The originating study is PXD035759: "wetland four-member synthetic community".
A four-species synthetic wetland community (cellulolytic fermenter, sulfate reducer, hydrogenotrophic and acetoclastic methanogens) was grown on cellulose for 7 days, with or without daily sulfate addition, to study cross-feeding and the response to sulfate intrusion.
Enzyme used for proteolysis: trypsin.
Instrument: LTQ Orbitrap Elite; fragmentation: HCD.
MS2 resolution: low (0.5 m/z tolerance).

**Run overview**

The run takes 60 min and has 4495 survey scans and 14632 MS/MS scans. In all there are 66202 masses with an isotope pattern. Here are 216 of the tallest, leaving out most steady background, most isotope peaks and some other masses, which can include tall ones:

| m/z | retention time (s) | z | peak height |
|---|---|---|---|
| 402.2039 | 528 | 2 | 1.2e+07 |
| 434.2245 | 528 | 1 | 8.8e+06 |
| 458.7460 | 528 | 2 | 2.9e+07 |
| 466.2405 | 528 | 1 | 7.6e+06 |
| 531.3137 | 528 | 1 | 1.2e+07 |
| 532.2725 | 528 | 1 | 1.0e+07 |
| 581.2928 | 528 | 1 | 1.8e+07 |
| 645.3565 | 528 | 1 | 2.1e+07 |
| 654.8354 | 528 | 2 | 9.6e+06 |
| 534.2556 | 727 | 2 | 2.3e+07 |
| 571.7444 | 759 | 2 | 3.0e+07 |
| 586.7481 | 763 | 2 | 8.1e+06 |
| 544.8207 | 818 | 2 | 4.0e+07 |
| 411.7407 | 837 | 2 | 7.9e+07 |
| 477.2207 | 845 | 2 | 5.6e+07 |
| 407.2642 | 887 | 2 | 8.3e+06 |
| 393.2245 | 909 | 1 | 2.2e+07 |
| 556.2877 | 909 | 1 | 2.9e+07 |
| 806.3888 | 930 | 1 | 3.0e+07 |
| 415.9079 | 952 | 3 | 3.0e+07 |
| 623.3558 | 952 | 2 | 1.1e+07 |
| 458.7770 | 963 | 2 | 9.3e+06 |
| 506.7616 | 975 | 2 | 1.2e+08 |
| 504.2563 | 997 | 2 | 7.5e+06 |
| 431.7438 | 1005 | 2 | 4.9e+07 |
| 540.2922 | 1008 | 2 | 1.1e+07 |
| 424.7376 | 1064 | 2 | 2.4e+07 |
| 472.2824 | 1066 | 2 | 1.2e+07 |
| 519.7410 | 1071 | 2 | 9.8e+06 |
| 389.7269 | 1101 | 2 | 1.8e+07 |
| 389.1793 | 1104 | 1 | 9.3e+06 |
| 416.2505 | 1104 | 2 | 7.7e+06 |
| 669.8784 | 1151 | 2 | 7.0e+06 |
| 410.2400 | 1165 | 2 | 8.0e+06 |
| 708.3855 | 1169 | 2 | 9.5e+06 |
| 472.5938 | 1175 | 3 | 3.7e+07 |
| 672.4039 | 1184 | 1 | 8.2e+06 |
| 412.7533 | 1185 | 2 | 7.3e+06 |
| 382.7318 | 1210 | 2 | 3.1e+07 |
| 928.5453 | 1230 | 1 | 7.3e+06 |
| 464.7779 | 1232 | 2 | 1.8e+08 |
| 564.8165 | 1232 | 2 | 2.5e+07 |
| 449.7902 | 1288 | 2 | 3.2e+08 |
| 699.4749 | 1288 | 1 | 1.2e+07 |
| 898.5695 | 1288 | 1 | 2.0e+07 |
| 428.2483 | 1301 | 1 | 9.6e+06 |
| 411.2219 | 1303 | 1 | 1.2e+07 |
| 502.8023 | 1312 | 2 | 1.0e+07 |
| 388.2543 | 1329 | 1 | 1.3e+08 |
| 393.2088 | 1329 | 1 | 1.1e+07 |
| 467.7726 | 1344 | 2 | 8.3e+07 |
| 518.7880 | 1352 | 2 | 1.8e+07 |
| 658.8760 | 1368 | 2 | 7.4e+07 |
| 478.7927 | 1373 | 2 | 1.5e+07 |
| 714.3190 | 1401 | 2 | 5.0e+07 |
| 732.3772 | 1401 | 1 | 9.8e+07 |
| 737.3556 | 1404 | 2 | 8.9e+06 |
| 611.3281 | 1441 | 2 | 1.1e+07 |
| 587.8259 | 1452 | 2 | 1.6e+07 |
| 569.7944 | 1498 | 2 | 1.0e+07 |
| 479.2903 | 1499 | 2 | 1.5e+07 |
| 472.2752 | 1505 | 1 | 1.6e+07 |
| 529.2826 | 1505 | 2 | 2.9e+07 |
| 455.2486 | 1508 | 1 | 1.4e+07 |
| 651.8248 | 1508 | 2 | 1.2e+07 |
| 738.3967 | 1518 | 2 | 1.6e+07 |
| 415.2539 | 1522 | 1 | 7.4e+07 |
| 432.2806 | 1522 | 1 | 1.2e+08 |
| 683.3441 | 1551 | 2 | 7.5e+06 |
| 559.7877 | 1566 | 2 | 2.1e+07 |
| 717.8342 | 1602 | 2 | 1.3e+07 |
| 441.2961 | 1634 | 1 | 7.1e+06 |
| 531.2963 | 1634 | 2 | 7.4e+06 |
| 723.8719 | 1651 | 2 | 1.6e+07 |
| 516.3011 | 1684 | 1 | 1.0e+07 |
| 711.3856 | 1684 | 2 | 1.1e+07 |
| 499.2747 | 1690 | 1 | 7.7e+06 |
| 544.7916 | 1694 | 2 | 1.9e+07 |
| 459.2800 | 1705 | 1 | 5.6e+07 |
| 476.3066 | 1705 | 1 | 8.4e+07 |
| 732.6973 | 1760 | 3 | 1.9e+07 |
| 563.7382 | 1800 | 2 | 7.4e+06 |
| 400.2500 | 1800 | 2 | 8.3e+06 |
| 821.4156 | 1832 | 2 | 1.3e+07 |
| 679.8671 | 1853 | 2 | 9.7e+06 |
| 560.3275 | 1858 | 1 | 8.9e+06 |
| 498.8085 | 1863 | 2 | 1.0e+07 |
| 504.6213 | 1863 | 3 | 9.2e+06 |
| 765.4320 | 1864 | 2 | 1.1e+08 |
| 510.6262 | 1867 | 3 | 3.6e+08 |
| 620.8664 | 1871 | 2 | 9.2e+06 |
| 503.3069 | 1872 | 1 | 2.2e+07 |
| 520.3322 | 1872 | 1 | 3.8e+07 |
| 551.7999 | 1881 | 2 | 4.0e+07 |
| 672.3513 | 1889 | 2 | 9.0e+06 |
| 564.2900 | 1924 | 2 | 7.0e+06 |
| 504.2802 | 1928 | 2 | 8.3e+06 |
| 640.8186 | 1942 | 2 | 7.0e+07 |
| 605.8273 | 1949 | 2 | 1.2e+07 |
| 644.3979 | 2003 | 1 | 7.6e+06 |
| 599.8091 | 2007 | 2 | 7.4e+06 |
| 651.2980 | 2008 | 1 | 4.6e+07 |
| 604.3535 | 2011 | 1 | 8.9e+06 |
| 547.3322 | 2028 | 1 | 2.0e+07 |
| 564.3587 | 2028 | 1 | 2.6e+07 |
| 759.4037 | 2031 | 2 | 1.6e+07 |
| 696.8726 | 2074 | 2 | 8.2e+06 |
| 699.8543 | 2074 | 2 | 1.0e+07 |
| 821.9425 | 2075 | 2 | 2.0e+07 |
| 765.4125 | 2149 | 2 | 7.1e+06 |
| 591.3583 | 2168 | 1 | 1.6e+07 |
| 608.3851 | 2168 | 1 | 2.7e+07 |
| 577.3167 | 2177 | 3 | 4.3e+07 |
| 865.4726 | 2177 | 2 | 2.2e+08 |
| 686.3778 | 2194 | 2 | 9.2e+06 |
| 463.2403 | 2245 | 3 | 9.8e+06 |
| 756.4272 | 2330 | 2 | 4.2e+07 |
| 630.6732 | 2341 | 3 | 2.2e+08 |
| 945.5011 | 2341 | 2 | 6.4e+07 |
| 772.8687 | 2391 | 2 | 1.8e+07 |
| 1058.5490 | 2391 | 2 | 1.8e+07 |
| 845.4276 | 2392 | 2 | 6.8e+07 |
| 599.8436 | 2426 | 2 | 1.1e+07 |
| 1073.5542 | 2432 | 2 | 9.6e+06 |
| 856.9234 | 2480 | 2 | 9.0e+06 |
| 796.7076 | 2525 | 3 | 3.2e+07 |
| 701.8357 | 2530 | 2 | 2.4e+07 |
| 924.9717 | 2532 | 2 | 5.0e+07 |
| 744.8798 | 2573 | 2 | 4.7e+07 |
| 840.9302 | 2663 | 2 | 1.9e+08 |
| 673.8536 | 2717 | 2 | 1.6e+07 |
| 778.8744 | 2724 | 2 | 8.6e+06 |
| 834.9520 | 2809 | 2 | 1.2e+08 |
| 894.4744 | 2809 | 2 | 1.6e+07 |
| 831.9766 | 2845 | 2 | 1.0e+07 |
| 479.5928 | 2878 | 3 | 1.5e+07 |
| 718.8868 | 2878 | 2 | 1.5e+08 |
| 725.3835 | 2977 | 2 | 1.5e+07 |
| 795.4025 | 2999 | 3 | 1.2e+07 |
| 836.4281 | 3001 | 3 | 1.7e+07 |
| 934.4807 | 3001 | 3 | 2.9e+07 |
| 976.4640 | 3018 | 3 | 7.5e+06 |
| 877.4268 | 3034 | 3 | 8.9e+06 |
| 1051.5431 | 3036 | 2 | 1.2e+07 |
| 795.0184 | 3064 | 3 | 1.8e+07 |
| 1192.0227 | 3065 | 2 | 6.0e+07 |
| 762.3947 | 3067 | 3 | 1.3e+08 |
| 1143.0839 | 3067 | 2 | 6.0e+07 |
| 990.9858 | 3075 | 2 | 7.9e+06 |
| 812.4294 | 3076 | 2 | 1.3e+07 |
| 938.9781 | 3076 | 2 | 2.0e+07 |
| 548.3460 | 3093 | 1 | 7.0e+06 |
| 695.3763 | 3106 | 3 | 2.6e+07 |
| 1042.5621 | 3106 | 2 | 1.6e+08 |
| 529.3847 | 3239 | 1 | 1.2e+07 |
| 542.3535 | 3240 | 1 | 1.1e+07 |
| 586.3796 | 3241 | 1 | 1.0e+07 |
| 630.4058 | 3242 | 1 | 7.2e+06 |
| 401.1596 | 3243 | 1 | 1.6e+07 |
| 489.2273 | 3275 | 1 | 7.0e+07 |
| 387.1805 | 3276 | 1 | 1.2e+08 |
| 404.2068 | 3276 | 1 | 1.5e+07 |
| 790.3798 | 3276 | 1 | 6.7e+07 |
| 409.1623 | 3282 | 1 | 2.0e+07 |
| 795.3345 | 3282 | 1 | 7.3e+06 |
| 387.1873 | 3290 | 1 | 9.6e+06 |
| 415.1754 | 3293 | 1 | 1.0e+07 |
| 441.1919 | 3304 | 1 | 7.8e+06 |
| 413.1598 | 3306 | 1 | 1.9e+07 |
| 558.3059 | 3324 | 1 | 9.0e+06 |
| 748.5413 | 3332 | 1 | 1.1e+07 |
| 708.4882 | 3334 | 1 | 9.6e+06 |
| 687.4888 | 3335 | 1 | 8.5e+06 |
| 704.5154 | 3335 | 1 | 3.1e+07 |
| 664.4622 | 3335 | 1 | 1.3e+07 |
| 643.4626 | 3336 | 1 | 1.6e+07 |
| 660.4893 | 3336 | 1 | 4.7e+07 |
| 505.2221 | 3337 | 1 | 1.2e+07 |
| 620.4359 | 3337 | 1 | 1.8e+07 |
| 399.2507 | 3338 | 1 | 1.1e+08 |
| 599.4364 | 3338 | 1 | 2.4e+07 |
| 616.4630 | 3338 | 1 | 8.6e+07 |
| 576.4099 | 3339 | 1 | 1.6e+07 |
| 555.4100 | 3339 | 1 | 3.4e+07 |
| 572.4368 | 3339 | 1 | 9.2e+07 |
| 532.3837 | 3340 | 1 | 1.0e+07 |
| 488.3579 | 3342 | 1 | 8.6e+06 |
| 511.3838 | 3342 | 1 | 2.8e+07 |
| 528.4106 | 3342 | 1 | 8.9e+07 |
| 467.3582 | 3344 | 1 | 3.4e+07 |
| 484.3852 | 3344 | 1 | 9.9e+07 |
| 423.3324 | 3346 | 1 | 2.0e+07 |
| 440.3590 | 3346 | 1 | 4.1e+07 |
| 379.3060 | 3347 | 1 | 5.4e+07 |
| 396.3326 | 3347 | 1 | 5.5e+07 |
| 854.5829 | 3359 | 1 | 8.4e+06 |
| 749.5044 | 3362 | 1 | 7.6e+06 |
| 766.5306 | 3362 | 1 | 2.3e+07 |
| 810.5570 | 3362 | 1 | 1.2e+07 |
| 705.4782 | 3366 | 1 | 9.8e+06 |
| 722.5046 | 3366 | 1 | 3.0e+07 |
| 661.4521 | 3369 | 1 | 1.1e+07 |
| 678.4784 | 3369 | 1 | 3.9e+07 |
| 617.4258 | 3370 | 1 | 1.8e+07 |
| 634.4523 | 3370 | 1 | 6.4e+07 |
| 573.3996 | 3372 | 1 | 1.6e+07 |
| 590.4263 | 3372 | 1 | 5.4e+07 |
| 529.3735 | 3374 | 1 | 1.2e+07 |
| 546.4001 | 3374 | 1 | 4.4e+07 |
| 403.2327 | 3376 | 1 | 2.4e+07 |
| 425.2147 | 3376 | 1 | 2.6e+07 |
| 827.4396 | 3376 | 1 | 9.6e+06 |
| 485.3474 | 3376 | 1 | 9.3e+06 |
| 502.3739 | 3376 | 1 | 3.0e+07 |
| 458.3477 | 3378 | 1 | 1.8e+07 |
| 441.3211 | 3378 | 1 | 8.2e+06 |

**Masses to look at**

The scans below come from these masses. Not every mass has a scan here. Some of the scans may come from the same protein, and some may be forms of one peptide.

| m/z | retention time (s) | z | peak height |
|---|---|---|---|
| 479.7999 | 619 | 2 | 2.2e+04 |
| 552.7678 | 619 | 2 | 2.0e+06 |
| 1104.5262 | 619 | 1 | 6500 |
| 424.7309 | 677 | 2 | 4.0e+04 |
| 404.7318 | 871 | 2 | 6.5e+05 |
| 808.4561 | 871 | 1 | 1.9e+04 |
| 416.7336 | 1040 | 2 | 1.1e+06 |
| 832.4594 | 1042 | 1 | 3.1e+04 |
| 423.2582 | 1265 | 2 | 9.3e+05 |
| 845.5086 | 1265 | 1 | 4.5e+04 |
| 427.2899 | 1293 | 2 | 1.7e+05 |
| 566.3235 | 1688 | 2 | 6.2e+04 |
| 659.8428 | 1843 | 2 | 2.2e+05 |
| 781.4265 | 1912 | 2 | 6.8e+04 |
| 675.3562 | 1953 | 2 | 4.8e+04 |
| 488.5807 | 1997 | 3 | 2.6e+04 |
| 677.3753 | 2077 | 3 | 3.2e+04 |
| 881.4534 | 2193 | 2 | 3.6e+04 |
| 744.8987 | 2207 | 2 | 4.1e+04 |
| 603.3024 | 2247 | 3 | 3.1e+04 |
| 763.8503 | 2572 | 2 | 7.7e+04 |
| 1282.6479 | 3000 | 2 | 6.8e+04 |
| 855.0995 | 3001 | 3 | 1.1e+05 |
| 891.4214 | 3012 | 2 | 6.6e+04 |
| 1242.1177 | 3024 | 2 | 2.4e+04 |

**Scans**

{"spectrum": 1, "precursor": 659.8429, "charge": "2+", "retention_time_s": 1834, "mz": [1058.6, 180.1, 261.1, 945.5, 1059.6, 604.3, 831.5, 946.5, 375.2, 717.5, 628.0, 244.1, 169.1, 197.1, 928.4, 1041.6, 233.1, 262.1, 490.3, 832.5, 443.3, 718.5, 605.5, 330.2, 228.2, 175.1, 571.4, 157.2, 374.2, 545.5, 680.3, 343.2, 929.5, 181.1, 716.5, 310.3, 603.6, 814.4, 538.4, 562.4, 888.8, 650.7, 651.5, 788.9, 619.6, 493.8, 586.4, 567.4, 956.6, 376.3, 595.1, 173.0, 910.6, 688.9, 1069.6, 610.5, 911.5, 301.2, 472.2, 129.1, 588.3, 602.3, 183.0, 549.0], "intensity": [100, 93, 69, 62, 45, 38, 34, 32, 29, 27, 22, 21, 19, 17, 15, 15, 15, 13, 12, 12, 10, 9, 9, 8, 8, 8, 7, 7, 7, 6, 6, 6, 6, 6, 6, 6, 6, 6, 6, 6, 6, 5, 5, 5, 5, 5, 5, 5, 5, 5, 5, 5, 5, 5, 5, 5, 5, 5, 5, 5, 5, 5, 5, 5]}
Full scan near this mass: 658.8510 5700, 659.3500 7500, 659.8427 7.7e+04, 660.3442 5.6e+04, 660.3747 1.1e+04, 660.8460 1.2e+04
Leading candidate: LM[Oxidation]INNLNDISR - 0.99
Source protein: S-layer domain protein (Ccel_3397, B8I1Q0)
Matched peaks: 157.2 is y1-H2O, 175.1 is y1, 233.1 is a2, 244.1 is y2-H2O or b2-NH3, 261.1 is b2, 374.2 is b3, 375.2 is y3, 376.3 is y3 iso1, 490.3 is y4, 586.4 is y5-H2O, 602.3 is b5, 604.3 is y5, 605.5 is y5 iso1, 717.5 is y6, 718.5 is y6 iso1, 814.4 is y7-NH3, 831.5 is y7, 832.5 is y7 iso1, 928.4 is y8-NH3, 929.5 is y8-NH3 iso1, 945.5 is y8, 946.5 is y8 iso1, 1041.6 is y9-NH3, 1058.6 is y9, 1059.6 is y9 iso1

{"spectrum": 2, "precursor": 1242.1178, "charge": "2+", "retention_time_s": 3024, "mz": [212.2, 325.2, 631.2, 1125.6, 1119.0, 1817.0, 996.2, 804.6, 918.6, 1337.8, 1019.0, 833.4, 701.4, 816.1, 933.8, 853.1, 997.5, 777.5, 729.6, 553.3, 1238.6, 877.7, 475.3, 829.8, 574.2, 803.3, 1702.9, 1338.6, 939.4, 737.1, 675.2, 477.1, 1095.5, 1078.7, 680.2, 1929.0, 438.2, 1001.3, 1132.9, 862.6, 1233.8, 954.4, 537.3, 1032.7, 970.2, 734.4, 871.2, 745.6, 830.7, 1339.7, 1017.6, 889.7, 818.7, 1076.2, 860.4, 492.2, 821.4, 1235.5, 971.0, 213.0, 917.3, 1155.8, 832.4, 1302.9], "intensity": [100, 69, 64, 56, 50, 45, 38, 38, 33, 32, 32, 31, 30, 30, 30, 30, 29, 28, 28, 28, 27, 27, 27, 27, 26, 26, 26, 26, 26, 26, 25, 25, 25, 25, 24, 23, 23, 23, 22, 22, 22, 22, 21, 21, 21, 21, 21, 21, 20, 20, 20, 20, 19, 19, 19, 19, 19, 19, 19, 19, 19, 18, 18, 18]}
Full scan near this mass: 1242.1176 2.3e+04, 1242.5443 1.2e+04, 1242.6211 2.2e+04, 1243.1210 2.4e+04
Leading candidate: ETPNILNSNYVLEYSDGVNTIK - 0.90
Source protein: S-layer domain protein (Ccel_3397, B8I1Q0)
Matched peaks: 475.3 is y4, 537.3 is b5-H2O, 574.2 is y5, 631.2 is y6, 833.4 is y8, 996.2 is y9, 1078.7 is y19^2, 1125.6 is y10, 1238.6 is y11, 1337.8 is y12, 1929.0 is y17

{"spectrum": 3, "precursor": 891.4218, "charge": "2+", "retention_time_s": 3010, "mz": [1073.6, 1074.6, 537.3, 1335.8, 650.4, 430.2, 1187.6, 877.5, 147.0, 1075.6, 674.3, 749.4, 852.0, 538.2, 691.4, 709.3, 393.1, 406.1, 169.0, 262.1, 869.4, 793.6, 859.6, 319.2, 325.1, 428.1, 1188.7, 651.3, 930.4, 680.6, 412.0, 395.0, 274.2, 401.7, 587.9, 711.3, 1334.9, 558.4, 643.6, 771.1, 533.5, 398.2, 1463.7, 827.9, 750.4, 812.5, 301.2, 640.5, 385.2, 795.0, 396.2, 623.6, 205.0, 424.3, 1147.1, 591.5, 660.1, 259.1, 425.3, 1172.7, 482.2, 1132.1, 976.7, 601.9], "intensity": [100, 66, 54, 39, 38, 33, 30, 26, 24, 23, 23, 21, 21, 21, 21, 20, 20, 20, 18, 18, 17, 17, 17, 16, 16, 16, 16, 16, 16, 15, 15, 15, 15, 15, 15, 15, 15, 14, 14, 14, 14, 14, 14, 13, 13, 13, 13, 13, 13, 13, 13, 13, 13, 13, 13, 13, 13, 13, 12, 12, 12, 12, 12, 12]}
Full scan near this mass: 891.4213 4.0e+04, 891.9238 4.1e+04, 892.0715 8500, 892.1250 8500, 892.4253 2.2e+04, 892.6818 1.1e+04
Leading candidate: SSGSEFNPVQVIMGSDK - 0.99
Source protein: S-layer domain protein (Ccel_3397, B8I1Q0)
Matched peaks: 262.1 is y2, 301.2 is b4-H2O, 319.2 is b4, 406.1 is y4, 430.2 is b5-H2O, 537.3 is y5, 538.2 is y5 iso1, 650.4 is y6, 651.3 is y6 iso1, 691.4 is b7-H2O, 709.3 is b7, 749.4 is y7, 877.5 is y8, 976.7 is y9, 1073.6 is y10, 1074.6 is y10 iso1, 1187.6 is y11, 1188.7 is y11 iso1, 1463.7 is y13

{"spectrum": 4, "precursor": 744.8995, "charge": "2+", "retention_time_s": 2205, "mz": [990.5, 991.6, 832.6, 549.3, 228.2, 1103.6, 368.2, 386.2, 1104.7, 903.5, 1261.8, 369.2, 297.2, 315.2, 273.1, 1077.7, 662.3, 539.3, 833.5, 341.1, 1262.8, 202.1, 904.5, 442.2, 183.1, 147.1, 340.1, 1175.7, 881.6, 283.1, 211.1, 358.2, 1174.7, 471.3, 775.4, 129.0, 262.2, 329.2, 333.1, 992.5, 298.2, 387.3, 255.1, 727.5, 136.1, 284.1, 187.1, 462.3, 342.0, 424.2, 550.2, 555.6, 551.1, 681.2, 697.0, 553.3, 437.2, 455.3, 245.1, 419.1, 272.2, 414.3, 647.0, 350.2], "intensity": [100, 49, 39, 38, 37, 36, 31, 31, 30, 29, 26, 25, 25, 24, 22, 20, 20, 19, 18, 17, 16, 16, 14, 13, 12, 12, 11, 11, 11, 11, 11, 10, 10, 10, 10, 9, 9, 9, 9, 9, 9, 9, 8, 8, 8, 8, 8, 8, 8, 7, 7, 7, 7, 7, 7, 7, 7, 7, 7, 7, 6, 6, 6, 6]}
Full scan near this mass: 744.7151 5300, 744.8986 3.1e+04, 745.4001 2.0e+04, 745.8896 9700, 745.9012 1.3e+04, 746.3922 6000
Leading candidate: INSAISAGLLSEADK - 0.99
Source protein: S-layer domain protein (Ccel_3397, B8I1Q0)
Matched peaks: 147.1 is y1, 211.1 is b2-NH3, 228.2 is b2, 245.1 is y2-NH3, 262.2 is y2, 297.2 is b3-H2O, 315.2 is b3, 333.1 is y3, 358.2 is a4, 368.2 is b4-H2O, 386.2 is b4, 387.3 is b4 iso1, 462.3 is y4, 471.3 is a5, 549.3 is y5, 550.2 is y5 iso1, 662.3 is y6, 775.4 is y7, 832.6 is y8, 833.5 is y8 iso1, 903.5 is y9, 904.5 is y9 iso1, 990.5 is y10, 991.6 is y10 iso1, 1103.6 is y11, 1104.7 is y11 iso1, 1174.7 is y12, 1261.8 is y13, 1262.8 is y13 iso1

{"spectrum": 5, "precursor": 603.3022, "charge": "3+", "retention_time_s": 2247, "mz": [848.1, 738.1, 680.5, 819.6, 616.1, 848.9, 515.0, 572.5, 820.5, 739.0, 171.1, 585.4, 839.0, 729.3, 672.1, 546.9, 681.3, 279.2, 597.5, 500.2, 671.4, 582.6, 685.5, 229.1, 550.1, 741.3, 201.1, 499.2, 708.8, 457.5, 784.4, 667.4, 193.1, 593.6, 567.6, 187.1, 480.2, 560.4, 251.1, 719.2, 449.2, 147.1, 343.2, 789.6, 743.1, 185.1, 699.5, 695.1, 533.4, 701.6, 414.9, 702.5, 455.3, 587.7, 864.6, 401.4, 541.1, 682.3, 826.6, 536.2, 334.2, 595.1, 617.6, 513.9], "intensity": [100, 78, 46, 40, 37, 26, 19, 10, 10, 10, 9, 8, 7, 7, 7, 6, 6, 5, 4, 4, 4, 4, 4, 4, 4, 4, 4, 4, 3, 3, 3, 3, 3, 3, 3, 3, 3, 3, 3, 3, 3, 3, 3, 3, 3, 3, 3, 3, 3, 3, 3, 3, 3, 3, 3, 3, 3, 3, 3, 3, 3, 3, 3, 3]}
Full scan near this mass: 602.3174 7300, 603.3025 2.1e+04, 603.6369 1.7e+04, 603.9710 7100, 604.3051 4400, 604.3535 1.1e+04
Leading candidate: LGYDESDNLVNSLRGR - 0.99
Source protein: Transcriptional regulator, GntR family (Ccel_2175, B8I484)
Matched peaks: 171.1 is b2, 334.2 is b3, 449.2 is b4, 515.0 is y9^2, 572.5 is y10^2, 616.1 is y11^2, 680.5 is y12^2, 738.1 is y13^2, 819.6 is y14^2, 848.1 is y15^2

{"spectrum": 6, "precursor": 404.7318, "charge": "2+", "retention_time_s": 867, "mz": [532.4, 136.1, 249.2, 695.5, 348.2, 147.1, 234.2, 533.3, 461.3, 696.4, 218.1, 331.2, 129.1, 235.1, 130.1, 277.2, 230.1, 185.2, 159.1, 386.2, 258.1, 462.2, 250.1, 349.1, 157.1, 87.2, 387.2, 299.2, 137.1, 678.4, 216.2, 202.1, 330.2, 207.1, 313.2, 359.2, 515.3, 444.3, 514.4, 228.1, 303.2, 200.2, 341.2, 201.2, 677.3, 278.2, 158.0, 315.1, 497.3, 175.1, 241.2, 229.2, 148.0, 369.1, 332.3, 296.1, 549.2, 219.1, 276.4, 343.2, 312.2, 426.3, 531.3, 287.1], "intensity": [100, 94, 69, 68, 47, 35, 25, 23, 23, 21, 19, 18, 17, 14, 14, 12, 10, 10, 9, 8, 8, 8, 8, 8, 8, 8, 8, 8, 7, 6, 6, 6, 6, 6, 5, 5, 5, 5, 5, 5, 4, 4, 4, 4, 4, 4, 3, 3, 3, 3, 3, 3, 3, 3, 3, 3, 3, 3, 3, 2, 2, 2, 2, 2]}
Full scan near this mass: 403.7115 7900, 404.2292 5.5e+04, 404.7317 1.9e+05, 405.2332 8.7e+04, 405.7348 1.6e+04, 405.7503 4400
Leading candidate: IYALNSK - 0.99
Source protein: S-layer domain protein (Ccel_3397, B8I1Q0)
Matched peaks: 129.1 is y1-H2O, 136.1 is immonium Y, 147.1 is y1, 216.2 is y2-H2O, 234.2 is y2, 249.2 is a2, 277.2 is b2, 331.2 is y3-NH3 or b3-NH3, 348.2 is y3 or b3, 461.3 is y4 or b4, 514.4 is y5-H2O, 515.3 is y5-NH3, 532.4 is y5, 533.3 is y5 iso1, 677.3 is y6-H2O, 678.4 is y6-NH3, 695.5 is y6, 696.4 is y6 iso1

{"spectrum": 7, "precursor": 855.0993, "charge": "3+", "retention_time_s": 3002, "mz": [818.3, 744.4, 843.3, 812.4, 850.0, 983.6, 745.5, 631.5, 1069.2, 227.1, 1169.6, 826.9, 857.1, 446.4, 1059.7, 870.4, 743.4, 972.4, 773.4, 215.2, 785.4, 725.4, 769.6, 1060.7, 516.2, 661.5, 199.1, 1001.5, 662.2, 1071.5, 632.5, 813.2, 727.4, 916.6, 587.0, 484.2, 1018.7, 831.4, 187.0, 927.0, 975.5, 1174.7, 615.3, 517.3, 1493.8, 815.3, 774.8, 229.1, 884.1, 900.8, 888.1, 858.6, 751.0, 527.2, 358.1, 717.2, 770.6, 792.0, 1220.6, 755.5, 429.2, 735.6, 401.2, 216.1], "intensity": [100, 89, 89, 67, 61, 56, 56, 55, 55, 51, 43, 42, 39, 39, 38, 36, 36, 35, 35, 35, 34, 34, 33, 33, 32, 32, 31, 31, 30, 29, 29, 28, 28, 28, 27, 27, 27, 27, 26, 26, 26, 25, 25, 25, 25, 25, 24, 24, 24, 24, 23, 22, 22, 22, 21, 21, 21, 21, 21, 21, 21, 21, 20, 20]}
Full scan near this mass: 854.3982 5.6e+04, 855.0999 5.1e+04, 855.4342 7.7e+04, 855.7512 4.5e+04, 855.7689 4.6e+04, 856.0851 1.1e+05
Leading candidate: LTADDVQINTFGNDSEVLNASIVK - 0.99
Source protein: S-layer domain protein (Ccel_3397, B8I1Q0)
Matched peaks: 215.2 is b2, 229.1 is y2-NH3, 401.2 is b4, 429.2 is y4-NH3 or b8^2, 446.4 is y4, 516.2 is b5, 615.3 is b6, 631.5 is y6, 632.5 is y6 iso1, 725.4 is b7-H2O, 727.4 is y7-NH3, 743.4 is b7, 744.4 is y7, 745.5 is y7 iso1, 972.4 is y9, 975.5 is y18^2, 1059.7 is y10, 1071.5 is b10, 1174.7 is y11

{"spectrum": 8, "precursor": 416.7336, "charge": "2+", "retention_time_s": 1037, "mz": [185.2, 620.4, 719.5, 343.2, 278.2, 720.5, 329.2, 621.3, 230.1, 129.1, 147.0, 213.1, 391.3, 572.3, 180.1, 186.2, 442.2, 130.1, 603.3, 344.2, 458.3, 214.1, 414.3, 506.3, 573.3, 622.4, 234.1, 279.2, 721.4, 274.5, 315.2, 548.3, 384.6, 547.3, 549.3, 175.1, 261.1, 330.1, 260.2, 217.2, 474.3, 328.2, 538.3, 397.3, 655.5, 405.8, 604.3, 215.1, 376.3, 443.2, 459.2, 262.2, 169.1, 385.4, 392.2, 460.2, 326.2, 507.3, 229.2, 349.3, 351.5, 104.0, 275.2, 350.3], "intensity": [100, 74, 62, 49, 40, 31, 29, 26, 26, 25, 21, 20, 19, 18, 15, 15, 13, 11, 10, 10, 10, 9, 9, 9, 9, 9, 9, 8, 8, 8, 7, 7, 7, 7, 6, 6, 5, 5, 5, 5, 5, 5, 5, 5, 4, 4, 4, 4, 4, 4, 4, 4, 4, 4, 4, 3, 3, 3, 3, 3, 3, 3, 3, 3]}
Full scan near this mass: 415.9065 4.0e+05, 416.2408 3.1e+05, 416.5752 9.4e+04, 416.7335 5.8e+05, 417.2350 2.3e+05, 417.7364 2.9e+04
Leading candidate: IVNDIMK - 0.99
Source protein: DNA topoisomerase 1 (topA, B8I3Q9)
Matched peaks: 104.0 is immonium M, 129.1 is y1-H2O, 147.0 is y1, 185.2 is a2, 213.1 is b2, 260.2 is y2-H2O, 261.1 is y2-NH3, 278.2 is y2, 391.3 is y3, 392.2 is y3 iso1, 414.3 is a4, 442.2 is b4, 443.2 is b4 iso1, 506.3 is y4, 507.3 is y4 iso1, 538.3 is b5-NH3, 603.3 is y5-NH3, 604.3 is y5-NH3 iso1, 620.4 is y5, 621.3 is y5 iso1, 719.5 is y6, 720.5 is y6 iso1

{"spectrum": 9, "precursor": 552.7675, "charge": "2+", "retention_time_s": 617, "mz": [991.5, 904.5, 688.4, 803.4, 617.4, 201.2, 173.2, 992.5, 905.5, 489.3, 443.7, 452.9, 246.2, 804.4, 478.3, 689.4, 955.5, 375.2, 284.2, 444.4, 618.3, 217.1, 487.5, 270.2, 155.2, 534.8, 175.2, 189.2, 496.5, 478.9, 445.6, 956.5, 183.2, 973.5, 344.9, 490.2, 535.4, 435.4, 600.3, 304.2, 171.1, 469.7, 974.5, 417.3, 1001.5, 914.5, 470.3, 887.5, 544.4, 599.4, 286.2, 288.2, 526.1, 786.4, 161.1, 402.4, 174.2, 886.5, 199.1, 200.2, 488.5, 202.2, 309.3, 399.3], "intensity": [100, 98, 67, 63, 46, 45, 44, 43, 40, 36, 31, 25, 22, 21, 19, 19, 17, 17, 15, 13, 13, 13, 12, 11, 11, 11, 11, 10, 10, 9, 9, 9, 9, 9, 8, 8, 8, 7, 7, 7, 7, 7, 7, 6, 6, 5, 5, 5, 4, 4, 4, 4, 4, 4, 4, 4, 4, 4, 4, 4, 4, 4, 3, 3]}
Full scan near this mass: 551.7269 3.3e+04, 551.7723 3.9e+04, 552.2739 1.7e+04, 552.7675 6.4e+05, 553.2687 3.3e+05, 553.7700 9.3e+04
Leading candidate: ISTDAQNEAR - 0.99
Source protein: DNA topoisomerase 1 (topA, B8I3Q9)
Matched peaks: 173.2 is a2, 175.2 is y1, 183.2 is b2-H2O, 201.2 is b2, 246.2 is y2, 284.2 is b3-H2O, 309.3 is y5^2, 344.9 is y6^2, 375.2 is y3, 399.3 is b4-H2O, 402.4 is y7^2, 417.3 is b4, 452.9 is y8^2, 470.3 is b5-H2O, 487.5 is y9-H2O^2, 489.3 is y4, 490.2 is y4 iso1, 496.5 is y9^2, 600.3 is y5-NH3, 617.4 is y5, 618.3 is y5 iso1, 688.4 is y6, 689.4 is y6 iso1, 786.4 is y7-NH3, 803.4 is y7, 804.4 is y7 iso1, 886.5 is y8-H2O, 887.5 is y8-NH3, 904.5 is y8, 905.5 is y8 iso1, 973.5 is y9-H2O, 991.5 is y9, 992.5 is y9 iso1

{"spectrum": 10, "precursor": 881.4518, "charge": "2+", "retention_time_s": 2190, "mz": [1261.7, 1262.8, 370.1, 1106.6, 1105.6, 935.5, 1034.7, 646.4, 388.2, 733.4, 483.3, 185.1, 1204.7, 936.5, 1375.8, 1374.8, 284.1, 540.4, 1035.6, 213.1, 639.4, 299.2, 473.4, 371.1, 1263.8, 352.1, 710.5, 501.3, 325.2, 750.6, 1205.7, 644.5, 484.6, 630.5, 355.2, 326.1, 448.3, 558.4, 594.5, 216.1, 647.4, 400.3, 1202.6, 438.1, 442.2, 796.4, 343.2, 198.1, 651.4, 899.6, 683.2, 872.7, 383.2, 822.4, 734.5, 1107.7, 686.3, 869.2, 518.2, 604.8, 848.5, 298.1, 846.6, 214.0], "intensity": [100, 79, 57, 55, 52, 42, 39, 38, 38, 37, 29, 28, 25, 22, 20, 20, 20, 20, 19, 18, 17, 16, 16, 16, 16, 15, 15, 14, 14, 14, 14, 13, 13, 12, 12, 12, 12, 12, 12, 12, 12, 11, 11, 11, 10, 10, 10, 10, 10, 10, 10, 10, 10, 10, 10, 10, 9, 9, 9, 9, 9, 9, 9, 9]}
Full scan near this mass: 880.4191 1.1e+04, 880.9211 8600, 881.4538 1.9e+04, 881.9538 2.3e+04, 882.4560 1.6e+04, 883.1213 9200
Leading candidate: TGGTAIGVAVSDSPTGPFK - 0.99
Source protein: cellulase (Ccel_1231, B8I0L2)
Matched peaks: 198.1 is b3-H2O, 216.1 is b3, 299.2 is b4-H2O, 370.1 is b5-H2O, 371.1 is b5-H2O iso1, 388.2 is b5, 448.3 is y4, 473.4 is a6, 483.3 is b6-H2O, 501.3 is b6, 558.4 is b7, 639.4 is b8-H2O, 646.4 is y6, 647.4 is y6 iso1, 710.5 is b9-H2O, 733.4 is y7, 734.5 is y7 iso1, 848.5 is y8, 872.7 is parent-H2O^2, 935.5 is y9, 936.5 is y9 iso1, 1034.7 is y10, 1035.6 is y10 iso1, 1105.6 is y11, 1204.7 is y12, 1205.7 is y12 iso1, 1261.7 is y13, 1262.8 is y13 iso1, 1374.8 is y14, 1375.8 is y14 iso1

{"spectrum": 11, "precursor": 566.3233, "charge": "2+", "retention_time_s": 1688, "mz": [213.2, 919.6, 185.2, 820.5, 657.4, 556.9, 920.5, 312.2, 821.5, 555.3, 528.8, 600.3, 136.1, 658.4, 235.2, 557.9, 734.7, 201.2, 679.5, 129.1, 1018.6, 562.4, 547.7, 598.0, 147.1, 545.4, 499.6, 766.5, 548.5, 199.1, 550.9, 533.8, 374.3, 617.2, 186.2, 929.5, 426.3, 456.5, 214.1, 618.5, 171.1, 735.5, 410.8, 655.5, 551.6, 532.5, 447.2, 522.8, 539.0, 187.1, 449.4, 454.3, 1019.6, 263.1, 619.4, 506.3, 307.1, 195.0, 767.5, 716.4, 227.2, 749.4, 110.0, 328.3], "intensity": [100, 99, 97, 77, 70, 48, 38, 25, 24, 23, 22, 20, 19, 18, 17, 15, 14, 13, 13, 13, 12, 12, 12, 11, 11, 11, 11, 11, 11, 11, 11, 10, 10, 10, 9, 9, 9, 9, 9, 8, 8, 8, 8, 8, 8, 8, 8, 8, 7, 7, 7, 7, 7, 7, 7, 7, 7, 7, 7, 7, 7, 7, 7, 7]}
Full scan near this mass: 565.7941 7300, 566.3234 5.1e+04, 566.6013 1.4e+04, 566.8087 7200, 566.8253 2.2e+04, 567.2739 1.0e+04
Leading candidate: IVVYGPEGIGK - 0.99
Source protein: Phage protein (Ccel_3309, B8I142)
Matched peaks: 129.1 is y1-H2O, 136.1 is immonium Y, 147.1 is y1, 185.2 is a2, 195.0 is b2-H2O, 213.2 is b2, 312.2 is b3, 374.3 is y4, 410.8 is y8^2, 447.2 is a4, 532.5 is b5, 556.9 is parent-H2O^2, 600.3 is y6, 657.4 is y7, 658.4 is y7 iso1, 820.5 is y8, 821.5 is y8 iso1, 919.6 is y9, 920.5 is y9 iso1, 1018.6 is y10, 1019.6 is y10 iso1

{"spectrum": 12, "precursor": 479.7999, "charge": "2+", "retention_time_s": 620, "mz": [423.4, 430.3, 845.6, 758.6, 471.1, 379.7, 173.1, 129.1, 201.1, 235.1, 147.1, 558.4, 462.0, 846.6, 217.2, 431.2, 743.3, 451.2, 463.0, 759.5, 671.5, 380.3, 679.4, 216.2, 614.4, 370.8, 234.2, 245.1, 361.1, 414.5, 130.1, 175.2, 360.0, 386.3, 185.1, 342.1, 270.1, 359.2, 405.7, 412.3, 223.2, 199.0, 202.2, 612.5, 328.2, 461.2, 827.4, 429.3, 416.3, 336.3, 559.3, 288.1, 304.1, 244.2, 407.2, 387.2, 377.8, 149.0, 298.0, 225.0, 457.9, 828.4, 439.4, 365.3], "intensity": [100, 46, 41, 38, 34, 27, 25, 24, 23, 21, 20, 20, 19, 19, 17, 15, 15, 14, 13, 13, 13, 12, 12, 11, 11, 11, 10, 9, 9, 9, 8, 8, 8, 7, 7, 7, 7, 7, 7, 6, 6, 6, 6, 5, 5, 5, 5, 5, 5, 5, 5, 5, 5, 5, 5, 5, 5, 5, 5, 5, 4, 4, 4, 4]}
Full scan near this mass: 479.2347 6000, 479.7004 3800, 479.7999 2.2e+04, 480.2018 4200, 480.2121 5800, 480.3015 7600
Leading candidate: ISSIKPVSK - 0.99
Source protein: S-layer domain protein (Ccel_3397, B8I1Q0)
Matched peaks: 129.1 is y1-H2O, 147.1 is y1, 173.1 is a2, 201.1 is b2, 217.2 is y2-NH3, 234.2 is y2, 288.1 is b3, 336.3 is y6^2, 412.3 is y4-H2O, 423.4 is y8^2, 430.3 is y4, 431.2 is y4 iso1, 471.1 is parent-H2O^2, 558.4 is y5, 559.3 is y5 iso1, 671.5 is y6, 758.6 is y7, 759.5 is y7 iso1, 845.6 is y8, 846.6 is y8 iso1

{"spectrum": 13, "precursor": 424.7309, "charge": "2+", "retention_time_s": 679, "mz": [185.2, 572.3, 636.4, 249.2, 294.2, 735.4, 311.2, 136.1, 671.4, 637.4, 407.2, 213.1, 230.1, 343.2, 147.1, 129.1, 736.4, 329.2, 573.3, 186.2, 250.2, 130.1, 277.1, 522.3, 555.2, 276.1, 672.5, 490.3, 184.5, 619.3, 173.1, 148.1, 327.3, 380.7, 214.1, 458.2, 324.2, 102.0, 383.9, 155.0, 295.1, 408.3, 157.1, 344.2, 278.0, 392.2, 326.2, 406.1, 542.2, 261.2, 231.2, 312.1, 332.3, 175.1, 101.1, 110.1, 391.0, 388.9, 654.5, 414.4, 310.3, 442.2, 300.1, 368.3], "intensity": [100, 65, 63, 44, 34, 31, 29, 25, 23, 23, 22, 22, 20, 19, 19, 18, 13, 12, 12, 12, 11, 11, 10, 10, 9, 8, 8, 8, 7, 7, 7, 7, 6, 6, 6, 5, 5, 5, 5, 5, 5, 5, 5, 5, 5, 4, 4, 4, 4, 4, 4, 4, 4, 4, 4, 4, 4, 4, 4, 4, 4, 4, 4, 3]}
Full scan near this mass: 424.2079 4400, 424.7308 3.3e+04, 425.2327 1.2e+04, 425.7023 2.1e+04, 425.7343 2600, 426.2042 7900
Against scan 8, the neutral mass is about 15.99 Da heavier. Shared peaks include that scan's b2, b4 and y1. Shifted by that mass: scan 8's y2 to 294.2, y3 to 407.2, y4 to 522.3, y5 to 636.4, y6 to 735.4.
Leading candidate: IVNDIM[Oxidation]K - 0.99
Source protein: DNA topoisomerase 1 (topA, B8I3Q9)
Matched peaks: 129.1 is y1-H2O, 147.1 is y1, 185.2 is a2, 213.1 is b2, 276.1 is y2-H2O, 277.1 is y2-NH3, 294.2 is y2, 327.3 is b3, 407.2 is y3, 408.3 is y3 iso1, 442.2 is b4, 522.3 is y4, 555.2 is b5, 619.3 is y5-NH3, 636.4 is y5, 637.4 is y5 iso1, 735.4 is y6, 736.4 is y6 iso1

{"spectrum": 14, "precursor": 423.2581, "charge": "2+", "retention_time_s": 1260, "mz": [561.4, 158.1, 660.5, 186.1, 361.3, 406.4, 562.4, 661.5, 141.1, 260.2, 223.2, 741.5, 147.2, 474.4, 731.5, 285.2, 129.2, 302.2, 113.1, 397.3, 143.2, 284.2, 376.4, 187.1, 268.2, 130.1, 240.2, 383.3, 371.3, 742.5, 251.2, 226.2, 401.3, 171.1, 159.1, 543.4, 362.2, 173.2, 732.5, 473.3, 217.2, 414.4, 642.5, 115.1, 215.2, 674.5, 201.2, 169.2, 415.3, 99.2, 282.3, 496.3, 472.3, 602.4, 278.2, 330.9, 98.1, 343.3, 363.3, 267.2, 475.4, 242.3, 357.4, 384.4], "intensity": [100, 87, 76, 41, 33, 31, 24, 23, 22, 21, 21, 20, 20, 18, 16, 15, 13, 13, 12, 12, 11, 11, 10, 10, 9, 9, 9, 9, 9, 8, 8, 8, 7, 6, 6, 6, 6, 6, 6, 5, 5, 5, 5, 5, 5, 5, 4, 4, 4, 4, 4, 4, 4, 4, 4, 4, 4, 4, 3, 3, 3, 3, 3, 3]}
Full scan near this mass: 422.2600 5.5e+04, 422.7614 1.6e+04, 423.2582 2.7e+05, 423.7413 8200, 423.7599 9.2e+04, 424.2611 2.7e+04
Leading candidate: NAVSLTLK - 0.99
Source protein: S-layer domain protein (Ccel_3397, B8I1Q0)
Matched peaks: 129.2 is y1-H2O, 147.2 is y1, 158.1 is a2, 169.2 is b2-NH3, 186.1 is b2, 242.3 is y2-H2O, 260.2 is y2, 267.2 is b3-H2O, 268.2 is b3-NH3, 285.2 is b3, 330.9 is y6^2, 343.3 is y3-H2O, 361.3 is y3, 362.2 is y3 iso1, 414.4 is parent-H2O^2, 474.4 is y4, 475.4 is y4 iso1, 543.4 is y5-H2O, 561.4 is y5, 562.4 is y5 iso1, 642.5 is y6-H2O, 660.5 is y6, 661.5 is y6 iso1, 731.5 is y7, 732.5 is y7 iso1

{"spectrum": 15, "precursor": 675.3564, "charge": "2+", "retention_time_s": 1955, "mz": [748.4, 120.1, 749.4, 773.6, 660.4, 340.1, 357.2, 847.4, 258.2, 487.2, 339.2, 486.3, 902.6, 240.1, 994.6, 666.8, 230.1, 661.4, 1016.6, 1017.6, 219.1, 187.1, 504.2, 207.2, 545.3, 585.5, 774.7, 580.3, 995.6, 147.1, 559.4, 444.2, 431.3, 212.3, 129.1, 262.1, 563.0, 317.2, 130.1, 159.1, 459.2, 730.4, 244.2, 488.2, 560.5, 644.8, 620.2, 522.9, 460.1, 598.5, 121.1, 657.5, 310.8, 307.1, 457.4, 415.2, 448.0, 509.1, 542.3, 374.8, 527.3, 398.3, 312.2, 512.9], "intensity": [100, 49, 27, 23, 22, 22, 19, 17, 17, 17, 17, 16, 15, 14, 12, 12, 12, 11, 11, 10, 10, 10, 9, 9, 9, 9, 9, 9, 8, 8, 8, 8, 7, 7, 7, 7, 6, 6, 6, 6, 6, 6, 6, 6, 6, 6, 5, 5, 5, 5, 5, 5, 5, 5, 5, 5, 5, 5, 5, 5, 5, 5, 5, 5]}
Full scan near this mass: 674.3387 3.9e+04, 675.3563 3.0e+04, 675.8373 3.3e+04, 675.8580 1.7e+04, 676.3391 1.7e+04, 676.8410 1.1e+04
Leading candidate: VSFNEITQNAVK - 0.99
Source protein: DNA topoisomerase 1 (topA, B8I3Q9)
Matched peaks: 120.1 is immonium F, 129.1 is y1-H2O, 147.1 is y1, 159.1 is a2, 187.1 is b2, 542.3 is y5-NH3, 559.4 is y5, 660.4 is y6, 661.4 is y6 iso1, 773.6 is y7, 774.7 is y7 iso1, 902.6 is y8, 1016.6 is y9

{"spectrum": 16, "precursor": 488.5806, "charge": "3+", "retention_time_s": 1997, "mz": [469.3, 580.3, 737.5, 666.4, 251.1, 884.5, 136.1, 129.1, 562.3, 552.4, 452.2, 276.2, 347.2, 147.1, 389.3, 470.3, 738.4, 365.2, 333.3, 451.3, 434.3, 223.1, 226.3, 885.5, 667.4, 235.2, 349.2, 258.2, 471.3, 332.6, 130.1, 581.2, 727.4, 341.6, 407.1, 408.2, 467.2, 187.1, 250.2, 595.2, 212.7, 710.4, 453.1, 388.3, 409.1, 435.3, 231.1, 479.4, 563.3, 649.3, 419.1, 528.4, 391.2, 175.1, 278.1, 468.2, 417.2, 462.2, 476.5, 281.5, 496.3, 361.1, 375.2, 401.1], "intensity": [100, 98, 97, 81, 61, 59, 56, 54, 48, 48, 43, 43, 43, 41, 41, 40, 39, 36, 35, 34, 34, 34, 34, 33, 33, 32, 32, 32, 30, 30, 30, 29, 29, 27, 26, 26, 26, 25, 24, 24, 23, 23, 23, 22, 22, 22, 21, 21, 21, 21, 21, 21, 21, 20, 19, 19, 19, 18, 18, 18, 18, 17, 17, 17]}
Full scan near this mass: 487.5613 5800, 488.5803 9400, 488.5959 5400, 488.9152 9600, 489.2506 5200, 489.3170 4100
Leading candidate: HINSQFANYIEK - 0.99
Source protein: Transcriptional regulator, GntR family (Ccel_0023, B8I3T4)
Matched peaks: 129.1 is y1-H2O, 136.1 is immonium Y, 147.1 is y1, 223.1 is a2, 251.1 is b2, 276.2 is y2, 347.2 is b3-H2O, 365.2 is b3, 389.3 is y3, 452.2 is b4, 552.4 is y4, 562.3 is b5-H2O, 580.3 is b5, 581.2 is b5 iso1, 649.3 is y5-NH3, 666.4 is y5, 667.4 is y5 iso1, 727.4 is b6, 737.5 is y6, 738.4 is y6 iso1, 884.5 is y7, 885.5 is y7 iso1

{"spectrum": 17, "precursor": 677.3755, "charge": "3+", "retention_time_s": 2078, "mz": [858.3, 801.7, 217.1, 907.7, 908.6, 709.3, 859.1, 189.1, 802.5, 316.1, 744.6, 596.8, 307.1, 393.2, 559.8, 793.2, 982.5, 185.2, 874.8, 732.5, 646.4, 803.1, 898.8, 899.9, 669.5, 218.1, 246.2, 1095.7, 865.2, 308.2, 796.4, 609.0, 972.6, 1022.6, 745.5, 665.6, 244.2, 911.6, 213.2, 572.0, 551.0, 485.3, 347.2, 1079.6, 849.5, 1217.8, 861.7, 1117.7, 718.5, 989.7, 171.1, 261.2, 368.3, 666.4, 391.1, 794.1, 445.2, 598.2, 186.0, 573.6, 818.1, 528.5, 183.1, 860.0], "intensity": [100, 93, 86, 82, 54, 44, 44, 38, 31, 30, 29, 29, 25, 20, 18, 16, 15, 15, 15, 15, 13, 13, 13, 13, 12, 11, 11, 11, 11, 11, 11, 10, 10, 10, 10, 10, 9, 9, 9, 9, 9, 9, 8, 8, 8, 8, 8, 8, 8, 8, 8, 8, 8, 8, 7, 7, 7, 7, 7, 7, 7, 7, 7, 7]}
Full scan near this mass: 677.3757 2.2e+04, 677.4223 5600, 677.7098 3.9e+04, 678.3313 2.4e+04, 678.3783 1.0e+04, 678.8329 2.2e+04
Leading candidate: SEVLNASIVKQEGNTLTVK - 0.99
Source protein: S-layer domain protein (Ccel_3397, B8I1Q0)
Matched peaks: 189.1 is a2, 217.1 is b2, 246.2 is y2, 316.1 is b3, 347.2 is y3, 559.8 is y10^2, 609.0 is y11^2, 665.6 is y12^2, 669.5 is b13-H2O^2, 709.3 is y13^2, 732.5 is y7, 744.6 is y14^2, 796.4 is b8-H2O, 801.7 is y15^2, 858.3 is y16^2, 861.7 is y8, 907.7 is y17^2, 989.7 is y9, 1117.7 is y10

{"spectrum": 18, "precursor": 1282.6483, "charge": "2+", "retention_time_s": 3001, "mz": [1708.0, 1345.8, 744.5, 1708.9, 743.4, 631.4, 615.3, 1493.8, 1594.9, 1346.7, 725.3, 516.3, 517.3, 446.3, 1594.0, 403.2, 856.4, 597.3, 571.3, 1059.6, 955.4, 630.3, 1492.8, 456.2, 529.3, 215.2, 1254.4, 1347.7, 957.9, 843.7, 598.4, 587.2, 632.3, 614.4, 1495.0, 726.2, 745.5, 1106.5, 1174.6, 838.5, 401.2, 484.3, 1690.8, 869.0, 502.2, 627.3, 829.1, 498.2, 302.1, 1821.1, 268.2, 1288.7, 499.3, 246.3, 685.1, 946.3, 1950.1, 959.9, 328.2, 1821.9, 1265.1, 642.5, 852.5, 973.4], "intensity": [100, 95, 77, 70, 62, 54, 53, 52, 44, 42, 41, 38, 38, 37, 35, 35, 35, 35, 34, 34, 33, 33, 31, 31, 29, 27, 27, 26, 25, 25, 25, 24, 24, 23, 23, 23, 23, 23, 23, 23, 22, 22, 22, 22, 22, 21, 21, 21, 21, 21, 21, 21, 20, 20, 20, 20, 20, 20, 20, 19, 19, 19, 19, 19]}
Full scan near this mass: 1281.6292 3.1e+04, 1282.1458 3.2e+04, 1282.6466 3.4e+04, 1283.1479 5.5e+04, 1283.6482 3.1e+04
Leading candidate: LTADDVQINTFGNDSEVLNASIVK selected as M+1 - 0.98
Source protein: S-layer domain protein (Ccel_3397, B8I1Q0)
Matched peaks: 215.2 is b2, 246.3 is y2, 268.2 is b3-H2O, 401.2 is b4, 446.3 is y4, 498.2 is b5-H2O, 516.3 is b5, 597.3 is b6-H2O, 614.4 is y6-NH3, 615.3 is b6, 631.4 is y6, 632.3 is y6 iso1, 725.3 is b7-H2O, 726.2 is b7-H2O iso1, 743.4 is b7, 744.5 is y7, 745.5 is y7 iso1, 838.5 is b8-H2O, 843.7 is y8, 856.4 is b8, 1059.6 is y10, 1174.6 is y11, 1288.7 is y12, 1345.8 is y13, 1346.7 is y13 iso1, 1492.8 is y14, 1594.0 is y15, 1594.9 is y15 iso1, 1690.8 is y16-NH3, 1708.0 is y16, 1708.9 is y16 iso1, 1821.1 is y17, 1821.9 is y17 iso1

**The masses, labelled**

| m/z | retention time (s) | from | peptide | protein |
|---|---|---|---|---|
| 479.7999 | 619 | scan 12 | ISSIKPVSK | S-layer domain protein (B8I1Q0) |
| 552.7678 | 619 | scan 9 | ISTDAQNEAR | topA |
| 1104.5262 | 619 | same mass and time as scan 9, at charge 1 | ISTDAQNEAR | topA |
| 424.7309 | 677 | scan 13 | IVNDIM[Oxidation]K | topA |
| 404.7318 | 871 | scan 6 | IYALNSK | S-layer domain protein (B8I1Q0) |
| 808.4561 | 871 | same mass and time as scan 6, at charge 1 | IYALNSK | S-layer domain protein (B8I1Q0) |
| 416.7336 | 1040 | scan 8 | IVNDIMK | topA |
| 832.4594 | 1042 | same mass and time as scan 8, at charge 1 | IVNDIMK | topA |
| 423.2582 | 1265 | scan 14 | NAVSLTLK | S-layer domain protein (B8I1Q0) |
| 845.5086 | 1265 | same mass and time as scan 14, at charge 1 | NAVSLTLK | S-layer domain protein (B8I1Q0) |
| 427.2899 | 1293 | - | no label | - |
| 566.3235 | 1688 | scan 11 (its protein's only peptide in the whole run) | IVVYGPEGIGK | Phage protein (B8I142) (rests on one peptide) |
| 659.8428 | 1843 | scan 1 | LM[Oxidation]INNLNDISR | S-layer domain protein (B8I1Q0) |
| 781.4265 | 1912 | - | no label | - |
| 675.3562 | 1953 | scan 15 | VSFNEITQNAVK | topA |
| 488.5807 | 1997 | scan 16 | HINSQFANYIEK | Transcriptional regulator, GntR family (B8I3T4) |
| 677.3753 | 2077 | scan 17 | SEVLNASIVKQEGNTLTVK | S-layer domain protein (B8I1Q0) |
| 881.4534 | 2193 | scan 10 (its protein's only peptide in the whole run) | TGGTAIGVAVSDSPTGPFK | cellulase (B8I0L2) (rests on one peptide) |
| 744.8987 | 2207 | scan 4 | INSAISAGLLSEADK | S-layer domain protein (B8I1Q0) |
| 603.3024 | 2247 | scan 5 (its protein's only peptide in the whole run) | LGYDESDNLVNSLRGR | Transcriptional regulator, GntR family (B8I484) (rests on one peptide) |
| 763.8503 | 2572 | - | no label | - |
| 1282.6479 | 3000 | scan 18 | LTADDVQINTFGNDSEVLNASIVK selected as M+1 | S-layer domain protein (B8I1Q0) |
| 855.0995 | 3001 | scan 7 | LTADDVQINTFGNDSEVLNASIVK | S-layer domain protein (B8I1Q0) |
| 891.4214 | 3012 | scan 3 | SSGSEFNPVQVIMGSDK | S-layer domain protein (B8I1Q0) |
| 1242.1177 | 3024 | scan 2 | ETPNILNSNYVLEYSDGVNTIK | S-layer domain protein (B8I1Q0) |

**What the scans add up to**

- Scans 1, 2, 3, 4, 6, 7, 12, 14, 17 and 18: 9 peptides of S-layer domain protein (Ccel_3397, B8I1Q0). These scans cover residues 211-225, 250-282, 330-338, 386-393, 444-450, 515-525, 680-701 and 744-760 of its 760 residues.
- Scans 8, 9, 13 and 15: 3 peptides of DNA topoisomerase 1 (topA, B8I3Q9). These scans cover residues 108-119, 308-317 and 516-522 of its 706 residues.